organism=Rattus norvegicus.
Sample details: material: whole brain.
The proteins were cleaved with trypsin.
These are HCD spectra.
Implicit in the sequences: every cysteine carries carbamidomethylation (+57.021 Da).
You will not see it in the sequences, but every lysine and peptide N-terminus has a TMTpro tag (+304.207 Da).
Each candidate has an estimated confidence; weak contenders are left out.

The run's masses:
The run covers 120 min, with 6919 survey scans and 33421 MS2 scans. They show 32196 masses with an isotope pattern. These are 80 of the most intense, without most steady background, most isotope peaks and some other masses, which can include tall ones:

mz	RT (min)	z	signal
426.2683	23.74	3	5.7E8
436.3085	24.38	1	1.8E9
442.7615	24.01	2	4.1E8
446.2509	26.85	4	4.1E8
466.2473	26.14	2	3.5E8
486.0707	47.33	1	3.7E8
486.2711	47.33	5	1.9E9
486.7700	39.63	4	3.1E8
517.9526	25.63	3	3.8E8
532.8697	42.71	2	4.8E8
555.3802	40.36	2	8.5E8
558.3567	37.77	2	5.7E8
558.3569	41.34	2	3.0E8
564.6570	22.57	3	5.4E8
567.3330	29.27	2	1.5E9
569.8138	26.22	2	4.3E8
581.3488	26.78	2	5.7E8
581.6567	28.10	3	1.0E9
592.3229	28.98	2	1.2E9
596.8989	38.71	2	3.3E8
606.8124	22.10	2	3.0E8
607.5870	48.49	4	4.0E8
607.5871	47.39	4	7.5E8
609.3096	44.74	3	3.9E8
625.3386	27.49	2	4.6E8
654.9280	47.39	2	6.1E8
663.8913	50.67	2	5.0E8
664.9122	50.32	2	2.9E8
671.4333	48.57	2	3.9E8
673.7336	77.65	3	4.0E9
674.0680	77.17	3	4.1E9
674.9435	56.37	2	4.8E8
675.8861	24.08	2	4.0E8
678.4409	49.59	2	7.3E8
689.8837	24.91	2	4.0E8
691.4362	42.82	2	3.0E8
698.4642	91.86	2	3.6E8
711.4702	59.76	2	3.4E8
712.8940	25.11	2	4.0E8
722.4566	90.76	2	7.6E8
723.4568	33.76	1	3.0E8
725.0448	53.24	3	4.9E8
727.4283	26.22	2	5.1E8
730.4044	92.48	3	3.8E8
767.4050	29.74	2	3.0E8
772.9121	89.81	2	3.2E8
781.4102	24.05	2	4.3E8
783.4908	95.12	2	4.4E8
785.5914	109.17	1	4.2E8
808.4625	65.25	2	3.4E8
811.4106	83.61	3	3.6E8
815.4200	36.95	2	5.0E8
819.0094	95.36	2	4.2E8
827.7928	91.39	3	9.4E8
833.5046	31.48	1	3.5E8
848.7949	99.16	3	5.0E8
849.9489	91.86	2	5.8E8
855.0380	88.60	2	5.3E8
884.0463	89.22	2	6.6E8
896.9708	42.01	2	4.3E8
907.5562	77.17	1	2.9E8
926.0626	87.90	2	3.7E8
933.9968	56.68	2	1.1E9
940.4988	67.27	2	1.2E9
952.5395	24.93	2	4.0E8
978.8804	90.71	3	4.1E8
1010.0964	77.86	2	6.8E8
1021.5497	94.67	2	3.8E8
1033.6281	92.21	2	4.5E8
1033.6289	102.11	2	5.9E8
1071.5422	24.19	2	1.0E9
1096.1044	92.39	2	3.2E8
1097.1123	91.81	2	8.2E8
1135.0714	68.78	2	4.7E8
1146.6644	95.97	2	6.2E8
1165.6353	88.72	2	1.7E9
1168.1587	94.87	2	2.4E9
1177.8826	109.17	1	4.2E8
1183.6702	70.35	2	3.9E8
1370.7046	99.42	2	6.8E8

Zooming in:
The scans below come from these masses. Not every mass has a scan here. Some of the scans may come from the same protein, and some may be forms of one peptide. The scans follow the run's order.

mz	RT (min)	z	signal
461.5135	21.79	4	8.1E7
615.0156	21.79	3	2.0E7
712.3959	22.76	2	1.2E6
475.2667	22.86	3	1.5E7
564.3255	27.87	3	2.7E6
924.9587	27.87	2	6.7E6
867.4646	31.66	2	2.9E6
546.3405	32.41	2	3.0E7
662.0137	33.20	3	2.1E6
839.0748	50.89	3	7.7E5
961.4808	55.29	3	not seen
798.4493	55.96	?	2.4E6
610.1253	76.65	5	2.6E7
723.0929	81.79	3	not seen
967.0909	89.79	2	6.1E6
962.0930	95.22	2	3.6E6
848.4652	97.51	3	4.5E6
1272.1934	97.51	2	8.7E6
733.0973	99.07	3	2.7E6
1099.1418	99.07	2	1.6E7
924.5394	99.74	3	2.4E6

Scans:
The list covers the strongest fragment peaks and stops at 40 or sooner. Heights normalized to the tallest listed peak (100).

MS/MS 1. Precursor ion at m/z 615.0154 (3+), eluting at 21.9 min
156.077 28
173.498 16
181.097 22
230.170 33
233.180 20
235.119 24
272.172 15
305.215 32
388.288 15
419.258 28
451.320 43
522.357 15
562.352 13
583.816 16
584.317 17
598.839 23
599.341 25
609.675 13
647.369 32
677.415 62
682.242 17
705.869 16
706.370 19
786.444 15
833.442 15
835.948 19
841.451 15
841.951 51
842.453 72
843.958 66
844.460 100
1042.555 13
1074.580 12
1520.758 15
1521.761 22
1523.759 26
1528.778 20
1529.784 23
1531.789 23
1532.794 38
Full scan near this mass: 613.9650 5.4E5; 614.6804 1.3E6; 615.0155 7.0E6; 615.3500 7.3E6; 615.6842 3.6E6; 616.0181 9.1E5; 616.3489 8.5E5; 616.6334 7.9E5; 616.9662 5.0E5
ID: NLDRPHEPEK (confidence 90%)
Protein: Actin-binding protein WASF1 (Wasf1, Q5BJU7)
Annotation:
  451.320 y1
  677.415 y3
  598.839 y7++
  419.258 b1
  647.369 b3
  583.816 b7++
  562.352 y2-H2O
  786.444 b4-NH3
  305.215 tag ion
  584.317 b7++ M+1
  599.341 y7++ M+1

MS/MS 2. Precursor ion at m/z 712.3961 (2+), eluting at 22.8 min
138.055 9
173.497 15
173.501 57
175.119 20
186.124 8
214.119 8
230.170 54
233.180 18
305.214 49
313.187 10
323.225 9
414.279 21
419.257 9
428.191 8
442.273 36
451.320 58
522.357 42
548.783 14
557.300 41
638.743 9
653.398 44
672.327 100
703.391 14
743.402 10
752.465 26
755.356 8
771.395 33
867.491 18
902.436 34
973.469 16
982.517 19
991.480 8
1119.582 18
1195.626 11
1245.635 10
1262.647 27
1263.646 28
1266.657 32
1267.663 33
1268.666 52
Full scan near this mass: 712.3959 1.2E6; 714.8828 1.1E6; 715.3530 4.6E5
ID: HDDVMAK (confidence 99%)
Protein: 26S proteasome non-ATPase regulatory subunit 1 (Psmd1, G3V8B6)
Annotation:
  451.320 y1
  522.357 y2
  653.398 y3
  752.465 y4
  867.491 y5
  982.517 y6
  442.273 b1
  557.300 b2
  672.327 b3
  771.395 b4
  902.436 b5
  973.469 b6
  414.279 a1
  743.402 a4
  703.391 p-H2O++
  305.214 tag ion

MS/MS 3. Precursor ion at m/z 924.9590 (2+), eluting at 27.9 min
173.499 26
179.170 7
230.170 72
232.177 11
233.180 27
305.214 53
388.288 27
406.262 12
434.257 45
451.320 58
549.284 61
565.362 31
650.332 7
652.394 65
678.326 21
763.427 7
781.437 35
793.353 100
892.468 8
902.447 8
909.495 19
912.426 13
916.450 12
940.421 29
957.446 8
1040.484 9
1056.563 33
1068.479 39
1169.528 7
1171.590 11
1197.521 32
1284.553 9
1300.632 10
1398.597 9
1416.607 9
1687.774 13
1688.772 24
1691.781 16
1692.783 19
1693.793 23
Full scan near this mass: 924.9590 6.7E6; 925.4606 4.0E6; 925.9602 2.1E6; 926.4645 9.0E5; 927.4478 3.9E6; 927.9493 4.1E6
ID: EDEDFQESNK (confidence 99%)
Protein: Ceruloplasmin (Cp, P13635)
Annotation:
  451.320 y1
  565.362 y2
  652.394 y3
  781.437 y4
  909.495 y5
  1056.563 y6
  1171.590 y7
  1300.632 y8
  434.257 b1
  549.284 b2
  678.326 b3
  793.353 b4
  940.421 b5
  1068.479 b6
  1197.521 b7
  1284.553 b8
  1398.597 b9
  763.427 y4-H2O
  892.468 y5-NH3
  406.262 a1
  650.332 a3
  912.426 a5
  1040.484 a6
  1169.528 a7
  916.450 p-NH3++
  305.214 tag ion

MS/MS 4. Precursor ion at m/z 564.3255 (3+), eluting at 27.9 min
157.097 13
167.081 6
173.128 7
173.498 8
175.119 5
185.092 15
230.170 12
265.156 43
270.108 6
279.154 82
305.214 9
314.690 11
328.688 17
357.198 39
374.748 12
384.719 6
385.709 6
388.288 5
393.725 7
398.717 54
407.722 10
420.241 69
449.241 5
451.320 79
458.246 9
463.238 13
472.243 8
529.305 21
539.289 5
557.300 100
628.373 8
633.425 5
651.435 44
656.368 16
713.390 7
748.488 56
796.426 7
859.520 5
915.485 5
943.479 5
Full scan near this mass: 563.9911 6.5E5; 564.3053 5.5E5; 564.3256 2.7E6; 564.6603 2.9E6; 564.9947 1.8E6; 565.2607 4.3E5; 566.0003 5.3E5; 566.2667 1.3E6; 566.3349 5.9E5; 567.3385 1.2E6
ID: DHVGTEPSIK (confidence 99%)
Protein: Dolichyl-diphosphooligosaccharide--protein glycosyltransferase subunit 2 (Rpn2, P25235)
Annotation:
  451.320 y1
  651.435 y3
  748.488 y4
  374.748 y4++
  420.241 b1
  557.300 b2
  279.154 b2++
  656.368 b3
  328.688 b3++
  713.390 b4
  357.198 b4++
  407.722 b5++
  943.479 b6
  472.243 b6++
  633.425 y3-H2O
  859.520 y5-H2O
  539.289 b2-H2O
  796.426 b5-H2O
  398.717 b5-H2O++
  463.238 b6-H2O++
  529.305 a2
  628.373 a3
  915.485 a6
  157.097 int. VG
  167.081 int. PS-H2O
  185.092 int. PS
  305.214 tag ion

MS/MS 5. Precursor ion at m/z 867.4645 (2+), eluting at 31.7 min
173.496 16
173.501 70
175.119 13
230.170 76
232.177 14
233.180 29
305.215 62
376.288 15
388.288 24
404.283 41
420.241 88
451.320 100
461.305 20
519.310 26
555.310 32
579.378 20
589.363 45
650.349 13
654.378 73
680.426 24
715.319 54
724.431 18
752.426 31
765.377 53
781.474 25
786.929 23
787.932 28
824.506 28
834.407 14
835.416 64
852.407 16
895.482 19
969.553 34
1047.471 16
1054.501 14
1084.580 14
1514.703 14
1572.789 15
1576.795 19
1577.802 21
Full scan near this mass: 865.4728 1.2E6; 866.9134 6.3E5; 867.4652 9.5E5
ID: DVMDSTTTQK (confidence 99%)
Protein: Pre-mRNA-processing-splicing factor 8 (Prpf8, G3V6H2)
Annotation:
  451.320 y1
  579.378 y2
  680.426 y3
  781.474 y4
  969.553 y6
  1084.580 y7
  420.241 b1
  519.310 b2
  650.349 b3
  765.377 b4
  852.407 b5
  1054.501 b7
  305.215 tag ion

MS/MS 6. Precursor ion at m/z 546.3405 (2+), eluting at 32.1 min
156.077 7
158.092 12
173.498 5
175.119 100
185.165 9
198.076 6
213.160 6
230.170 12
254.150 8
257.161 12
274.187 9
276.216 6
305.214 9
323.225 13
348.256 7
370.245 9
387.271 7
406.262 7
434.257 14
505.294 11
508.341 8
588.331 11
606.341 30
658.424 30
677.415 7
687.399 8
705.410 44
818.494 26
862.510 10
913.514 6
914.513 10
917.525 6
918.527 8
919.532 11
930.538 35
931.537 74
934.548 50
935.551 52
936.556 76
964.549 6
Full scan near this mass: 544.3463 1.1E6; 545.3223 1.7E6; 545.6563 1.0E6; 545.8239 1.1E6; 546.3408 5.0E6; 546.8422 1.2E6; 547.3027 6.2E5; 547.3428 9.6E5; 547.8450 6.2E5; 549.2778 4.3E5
ID: EATVLVR (confidence 99%)
Protein: Contactin-2 (Cntn2, P22063)
Annotation:
  175.119 y1
  274.187 y2
  387.271 y3
  658.424 y6
  434.257 b1
  505.294 b2
  606.341 b3
  705.410 b4
  818.494 b5
  158.092 y1-NH3
  257.161 y2-NH3
  370.245 y3-NH3
  588.331 b3-H2O
  687.399 b4-H2O
  406.262 a1
  677.415 a4
  185.165 int. VL-CO
  213.160 int. VL
  305.214 tag ion

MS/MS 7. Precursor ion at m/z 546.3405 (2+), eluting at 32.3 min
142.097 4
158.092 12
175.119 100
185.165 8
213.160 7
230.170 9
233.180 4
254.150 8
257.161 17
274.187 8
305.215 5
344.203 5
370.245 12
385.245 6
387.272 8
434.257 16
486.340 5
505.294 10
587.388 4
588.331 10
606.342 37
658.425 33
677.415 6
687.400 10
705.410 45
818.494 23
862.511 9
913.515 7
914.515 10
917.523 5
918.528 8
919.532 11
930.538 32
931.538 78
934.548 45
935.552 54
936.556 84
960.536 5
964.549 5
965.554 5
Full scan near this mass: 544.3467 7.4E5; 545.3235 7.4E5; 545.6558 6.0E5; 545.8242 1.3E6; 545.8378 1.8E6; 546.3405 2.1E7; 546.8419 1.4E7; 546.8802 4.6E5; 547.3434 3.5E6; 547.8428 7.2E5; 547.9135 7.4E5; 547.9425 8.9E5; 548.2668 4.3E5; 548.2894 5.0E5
Same precursor as scan 6 and at about the same time. Recurring here: that scan's b2, b3, b4, b5, y1, y2, y3 and y6.
ID: EATVLVR (confidence 99%)
Protein: Contactin-2 (Cntn2, P22063)
Annotation:
  175.119 y1
  274.187 y2
  387.272 y3
  486.340 y4
  587.388 y5
  658.425 y6
  434.257 b1
  505.294 b2
  606.342 b3
  705.410 b4
  818.494 b5
  158.092 y1-NH3
  257.161 y2-NH3
  370.245 y3-NH3
  588.331 b3-H2O
  687.400 b4-H2O
  677.415 a4
  185.165 int. VL-CO
  213.160 int. VL
  385.245 int. ATVL
  305.215 tag ion

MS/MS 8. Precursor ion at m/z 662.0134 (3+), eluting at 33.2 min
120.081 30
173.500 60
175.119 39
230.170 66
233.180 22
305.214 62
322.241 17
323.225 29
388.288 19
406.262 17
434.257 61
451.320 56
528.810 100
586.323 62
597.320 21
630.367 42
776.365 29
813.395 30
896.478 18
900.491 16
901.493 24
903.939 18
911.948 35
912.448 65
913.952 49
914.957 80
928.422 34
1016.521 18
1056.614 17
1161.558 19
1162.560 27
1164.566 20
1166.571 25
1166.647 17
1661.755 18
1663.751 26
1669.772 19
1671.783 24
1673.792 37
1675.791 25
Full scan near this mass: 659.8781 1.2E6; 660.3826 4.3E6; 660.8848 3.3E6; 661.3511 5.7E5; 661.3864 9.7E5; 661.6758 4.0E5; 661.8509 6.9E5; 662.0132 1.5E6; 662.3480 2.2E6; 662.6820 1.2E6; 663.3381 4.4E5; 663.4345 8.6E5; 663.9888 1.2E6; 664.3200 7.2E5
ID: EYTDDSFTNRK (confidence 99%)
Protein: Ceruloplasmin (Cp, P13635)
Annotation:
  451.320 y1
  1056.614 y6
  528.810 y6++
  586.323 y7++
  434.257 b1
  597.320 b2
  813.395 b4
  928.422 b5
  406.262 a1
  120.081 Imm-F
  305.214 tag ion

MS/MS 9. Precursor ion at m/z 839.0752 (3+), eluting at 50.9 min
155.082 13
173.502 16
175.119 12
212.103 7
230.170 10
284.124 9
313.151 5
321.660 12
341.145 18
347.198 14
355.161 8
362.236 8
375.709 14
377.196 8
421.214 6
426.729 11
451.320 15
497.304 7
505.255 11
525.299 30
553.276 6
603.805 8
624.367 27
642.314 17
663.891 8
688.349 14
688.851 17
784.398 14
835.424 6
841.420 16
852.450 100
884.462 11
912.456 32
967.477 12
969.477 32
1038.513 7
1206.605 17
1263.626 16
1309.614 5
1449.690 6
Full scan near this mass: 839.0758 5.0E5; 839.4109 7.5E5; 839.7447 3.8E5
ID: GYVCGAGPGEGPAADPLHQAMR (confidence 99%)
Protein: Bcl2-like 2 (Bcl2l2, A0ABK0KYJ0)
Annotation:
  175.119 y1
  377.196 y3
  505.255 y4
  642.314 y5
  321.660 y5++
  852.450 y7
  426.729 y7++
  967.477 y8
  1038.513 y9
  1206.605 y11
  603.805 y11++
  1263.626 y12
  1449.690 y14
  362.236 b1
  525.299 b2
  624.367 b3
  784.398 b4
  841.420 b5
  912.456 b6
  969.477 b7
  1309.614 b11
  313.151 y5-NH3++
  835.424 y7-NH3
  497.304 a2
  884.462 a6
  155.082 int. GP
  212.103 int. GPG
  284.124 int. PGE
  341.145 int. GPGE
  355.161 int. EGPA

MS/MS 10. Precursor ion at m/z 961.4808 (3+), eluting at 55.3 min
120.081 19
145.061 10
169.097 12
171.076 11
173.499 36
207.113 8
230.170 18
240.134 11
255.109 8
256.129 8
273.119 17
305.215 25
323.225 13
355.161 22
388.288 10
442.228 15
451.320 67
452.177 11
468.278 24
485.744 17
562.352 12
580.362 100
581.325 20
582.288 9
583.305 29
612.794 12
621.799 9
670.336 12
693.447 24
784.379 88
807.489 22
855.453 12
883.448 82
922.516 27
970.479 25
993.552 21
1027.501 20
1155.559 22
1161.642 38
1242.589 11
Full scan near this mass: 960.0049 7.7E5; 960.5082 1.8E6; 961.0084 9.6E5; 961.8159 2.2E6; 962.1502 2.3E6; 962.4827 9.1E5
ID: YDSNVSGQSSFGTSPAADNIEK (confidence 99%)
Protein: OCIA domain-containing protein 1 (Ociad1, Q5XIG4)
Annotation:
  451.320 y1
  580.362 y2
  693.447 y3
  807.489 y4
  922.516 y5
  993.552 y6
  1161.642 y8
  581.325 y8++
  468.278 b1
  583.305 b2
  670.336 b3
  784.379 b4
  883.448 b5
  970.479 b6
  1027.501 b7
  1155.559 b8
  1242.589 b9
  562.352 y2-H2O
  855.453 a5
  145.061 int. SG
  169.097 int. PA
  240.134 int. PAA
  255.109 int. SGQ-H2O
  256.129 int. SPA
  273.119 int. SGQ
  355.161 int. PAAD
  582.288 int. PAADNI
  120.081 Imm-F
  305.215 tag ion

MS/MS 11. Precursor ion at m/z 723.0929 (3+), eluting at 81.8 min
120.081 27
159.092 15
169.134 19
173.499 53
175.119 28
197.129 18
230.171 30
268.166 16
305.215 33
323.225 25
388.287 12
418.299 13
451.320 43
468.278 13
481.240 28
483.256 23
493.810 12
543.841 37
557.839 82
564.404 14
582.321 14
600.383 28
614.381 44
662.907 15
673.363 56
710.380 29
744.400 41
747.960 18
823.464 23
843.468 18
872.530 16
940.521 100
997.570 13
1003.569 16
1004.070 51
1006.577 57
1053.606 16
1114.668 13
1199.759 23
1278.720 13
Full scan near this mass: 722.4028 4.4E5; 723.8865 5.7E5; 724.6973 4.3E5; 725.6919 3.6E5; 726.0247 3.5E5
ID: FRPALPQLPVAPASAATR (confidence 90%)
Protein: Taperin (Tprn, Q5XHX2)
Annotation:
  175.119 y1
  673.363 y7
  744.400 y8
  843.468 y9
  940.521 y10
  1053.606 y11
  1278.720 y13
  493.810 b6++
  1114.668 b7
  557.839 b7++
  614.381 b8++
  662.907 b9++
  747.960 b11++
  872.530 b5-NH3
  169.134 int. PV-CO
  197.129 int. PV
  268.166 int. PVA
  120.081 Imm-F
  305.215 tag ion

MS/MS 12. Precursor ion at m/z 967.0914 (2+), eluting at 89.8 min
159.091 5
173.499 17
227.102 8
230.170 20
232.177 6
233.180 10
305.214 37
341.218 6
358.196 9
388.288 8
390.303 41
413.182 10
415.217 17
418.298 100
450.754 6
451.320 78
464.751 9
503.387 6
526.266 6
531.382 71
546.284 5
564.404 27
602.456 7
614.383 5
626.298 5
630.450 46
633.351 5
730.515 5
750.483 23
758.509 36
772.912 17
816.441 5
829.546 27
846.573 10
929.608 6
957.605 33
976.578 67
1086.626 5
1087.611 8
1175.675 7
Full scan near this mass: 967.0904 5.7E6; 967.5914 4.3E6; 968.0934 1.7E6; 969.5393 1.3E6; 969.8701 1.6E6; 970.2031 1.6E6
ID: IIVQAQPEWLK (confidence 99%)
Protein: Contactin-2 (Cntn2, P22063)
Annotation:
  451.320 y1
  564.404 y2
  750.483 y3
  976.578 y5
  1175.675 y7
  418.298 b1
  531.382 b2
  630.450 b3
  758.509 b4
  829.546 b5
  957.605 b6
  1086.626 y6-H2O
  1087.611 y6-NH3
  390.303 a1
  503.387 a2
  602.456 a3
  730.515 a4
  929.608 a6
  227.102 int. PE
  341.218 int. IVQ
  413.182 int. PEW
  526.266 int. PEWL
  159.091 Imm-W
  305.214 tag ion

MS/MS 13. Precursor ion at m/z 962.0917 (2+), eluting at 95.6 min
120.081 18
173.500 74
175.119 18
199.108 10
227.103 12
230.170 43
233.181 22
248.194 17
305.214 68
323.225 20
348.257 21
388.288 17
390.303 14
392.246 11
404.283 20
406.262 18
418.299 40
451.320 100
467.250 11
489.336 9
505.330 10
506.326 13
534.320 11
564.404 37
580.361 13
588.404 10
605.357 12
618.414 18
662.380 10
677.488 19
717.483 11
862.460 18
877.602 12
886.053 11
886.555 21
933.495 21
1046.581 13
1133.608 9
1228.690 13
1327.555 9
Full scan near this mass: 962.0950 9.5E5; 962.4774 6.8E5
ID: TGAAGAEALSLLLK (confidence 99%)
Protein: KAT8 regulatory NSL complex subunit 3 (Kansl3, Q3KR73)
Annotation:
  451.320 y1
  564.404 y2
  677.488 y3
  877.602 y5
  406.262 b1
  534.320 b3
  605.357 b4
  662.380 b5
  862.460 b7
  933.495 b8
  1046.581 b9
  1133.608 b10
  1228.690 b11-H2O
  506.326 a3
  305.214 tag ion

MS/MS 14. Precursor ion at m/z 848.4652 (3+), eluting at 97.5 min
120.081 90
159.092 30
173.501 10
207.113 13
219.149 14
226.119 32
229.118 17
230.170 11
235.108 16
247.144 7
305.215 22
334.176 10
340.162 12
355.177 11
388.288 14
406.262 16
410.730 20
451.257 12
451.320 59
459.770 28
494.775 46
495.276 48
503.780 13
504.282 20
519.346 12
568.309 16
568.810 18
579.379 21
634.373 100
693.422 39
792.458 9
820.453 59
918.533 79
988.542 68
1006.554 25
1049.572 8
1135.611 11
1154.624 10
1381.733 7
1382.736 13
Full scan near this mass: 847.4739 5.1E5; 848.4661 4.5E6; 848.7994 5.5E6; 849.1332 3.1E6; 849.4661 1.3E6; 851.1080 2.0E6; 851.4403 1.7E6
ID: TIDWVSFVEIMPQNQK (confidence 99%)
Protein: ATP synthase peripheral stalk subunit d, mitochondrial (Atp5pd, P31399)
Annotation:
  451.320 y1
  579.379 y2
  693.422 y3
  918.533 y5
  459.770 y5++
  1049.572 y6
  406.262 b1
  519.346 b2
  634.373 b3
  820.453 b4
  1006.554 b6
  1381.733 b9
  451.257 y5-NH3++
  988.542 b6-H2O
  1135.611 b7-H2O
  792.458 a4
  207.113 int. SF-CO
  219.149 int. FV-CO
  226.119 int. PQ
  229.118 int. ID
  235.108 int. SF
  247.144 int. FV
  334.176 int. VSF
  340.162 int. PQN
  120.081 Imm-F
  159.092 Imm-W
  305.215 tag ion

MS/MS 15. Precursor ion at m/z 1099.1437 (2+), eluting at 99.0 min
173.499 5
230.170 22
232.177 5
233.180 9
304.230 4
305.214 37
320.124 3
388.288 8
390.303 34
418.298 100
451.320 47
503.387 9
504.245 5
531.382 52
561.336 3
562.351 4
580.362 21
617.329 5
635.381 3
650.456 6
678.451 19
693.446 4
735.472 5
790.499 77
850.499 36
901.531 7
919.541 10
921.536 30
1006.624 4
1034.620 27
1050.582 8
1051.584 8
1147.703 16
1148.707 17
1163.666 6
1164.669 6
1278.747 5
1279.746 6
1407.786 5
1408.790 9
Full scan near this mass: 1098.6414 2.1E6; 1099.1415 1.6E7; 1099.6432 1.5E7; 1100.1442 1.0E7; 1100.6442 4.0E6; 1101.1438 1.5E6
ID: LIFGDALLMEPLEK (confidence 99%)
Protein: 1-phosphatidylinositol 4,5-bisphosphate phosphodiesterase beta-1 (Plcb1, P10687)
Annotation:
  451.320 y1
  580.362 y2
  693.446 y3
  790.499 y4
  919.541 y5
  1050.582 y6
  1163.666 y7
  418.298 b1
  531.382 b2
  678.451 b3
  735.472 b4
  850.499 b5
  921.536 b6
  1034.620 b7
  1147.703 b8
  1278.747 b9
  1407.786 b10
  562.351 y2-H2O
  901.531 y5-H2O
  390.303 a1
  503.387 a2
  650.456 a3
  1006.624 a7
  320.124 int. FGD
  305.214 tag ion
  1051.584 y6 M+1
  1148.707 b8 M+1
  1164.669 y7 M+1
  1279.746 b9 M+1

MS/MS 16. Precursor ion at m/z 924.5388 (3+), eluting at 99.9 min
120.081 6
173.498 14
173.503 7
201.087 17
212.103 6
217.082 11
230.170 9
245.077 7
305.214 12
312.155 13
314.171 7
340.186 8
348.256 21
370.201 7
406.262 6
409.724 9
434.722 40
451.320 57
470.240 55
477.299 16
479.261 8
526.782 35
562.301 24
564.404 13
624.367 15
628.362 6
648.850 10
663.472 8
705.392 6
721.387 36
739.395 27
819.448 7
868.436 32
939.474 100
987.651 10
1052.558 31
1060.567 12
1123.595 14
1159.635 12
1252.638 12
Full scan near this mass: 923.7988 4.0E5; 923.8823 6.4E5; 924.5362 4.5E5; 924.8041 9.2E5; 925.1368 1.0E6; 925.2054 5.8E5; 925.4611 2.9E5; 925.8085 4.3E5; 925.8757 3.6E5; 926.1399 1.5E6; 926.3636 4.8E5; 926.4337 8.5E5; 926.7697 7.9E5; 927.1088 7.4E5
ID: GMLDPLEVHLLDFPNIVIK (confidence 99%)
Protein: Pre-mRNA-processing-splicing factor 8 (Prpf8, G3V6H2)
Annotation:
  451.320 y1
  564.404 y2
  663.472 y3
  987.651 y6
  721.387 b4
  1060.567 b7
  1159.635 b8
  648.850 b9++
  705.392 b10++
  819.448 b12++
  340.186 int. PLE
  479.261 int. LEVH
  120.081 Imm-F
  305.214 tag ion

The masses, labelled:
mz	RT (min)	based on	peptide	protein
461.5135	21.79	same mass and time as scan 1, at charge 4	NLDRPHEPEK	Wasf1
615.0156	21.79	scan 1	NLDRPHEPEK	Wasf1
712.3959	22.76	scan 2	HDDVMAK	Psmd1
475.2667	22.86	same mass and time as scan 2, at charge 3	HDDVMAK	Psmd1
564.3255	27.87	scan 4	DHVGTEPSIK	Rpn2
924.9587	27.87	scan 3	EDEDFQESNK	Cp
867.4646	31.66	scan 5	DVMDSTTTQK	Prpf8
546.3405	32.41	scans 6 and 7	EATVLVR	Cntn2
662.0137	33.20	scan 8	EYTDDSFTNRK	Cp
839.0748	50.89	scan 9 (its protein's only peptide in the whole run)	GYVCGAGPGEGPAADPLHQAMR	Bcl2l2 (rests on one peptide)
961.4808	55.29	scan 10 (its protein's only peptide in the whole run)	YDSNVSGQSSFGTSPAADNIEK	Ociad1 (rests on one peptide)
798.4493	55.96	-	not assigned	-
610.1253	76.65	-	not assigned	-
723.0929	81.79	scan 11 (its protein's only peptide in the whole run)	FRPALPQLPVAPASAATR	Tprn (rests on one peptide)
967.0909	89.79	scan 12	IIVQAQPEWLK	Cntn2
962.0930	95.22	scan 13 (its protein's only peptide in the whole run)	TGAAGAEALSLLLK	Kansl3 (rests on one peptide)
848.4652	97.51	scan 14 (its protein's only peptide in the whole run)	TIDWVSFVEIMPQNQK	Atp5pd (rests on one peptide)
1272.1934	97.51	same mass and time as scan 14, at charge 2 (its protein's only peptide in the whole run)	TIDWVSFVEIMPQNQK	Atp5pd (rests on one peptide)
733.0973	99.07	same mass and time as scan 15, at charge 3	LIFGDALLMEPLEK	Plcb1
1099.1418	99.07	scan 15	LIFGDALLMEPLEK	Plcb1
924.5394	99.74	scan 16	GMLDPLEVHLLDFPNIVIK	Prpf8

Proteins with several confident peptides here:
- Scans 3 and 8: 2 peptides of Ceruloplasmin (Cp, P13635). These scans cover residues 426-436 and 604-613 of its 1059 residues.
- Scans 5 and 16: 2 peptides of Pre-mRNA-processing-splicing factor 8 (Prpf8, G3V6H2). These scans cover residues 1650-1659 and 1867-1885 of its 2335 residues.
- Scans 6, 7 and 12: 2 peptides of Contactin-2 (Cntn2, P22063). These scans cover residues 323-333 and 601-607 of its 1040 residues.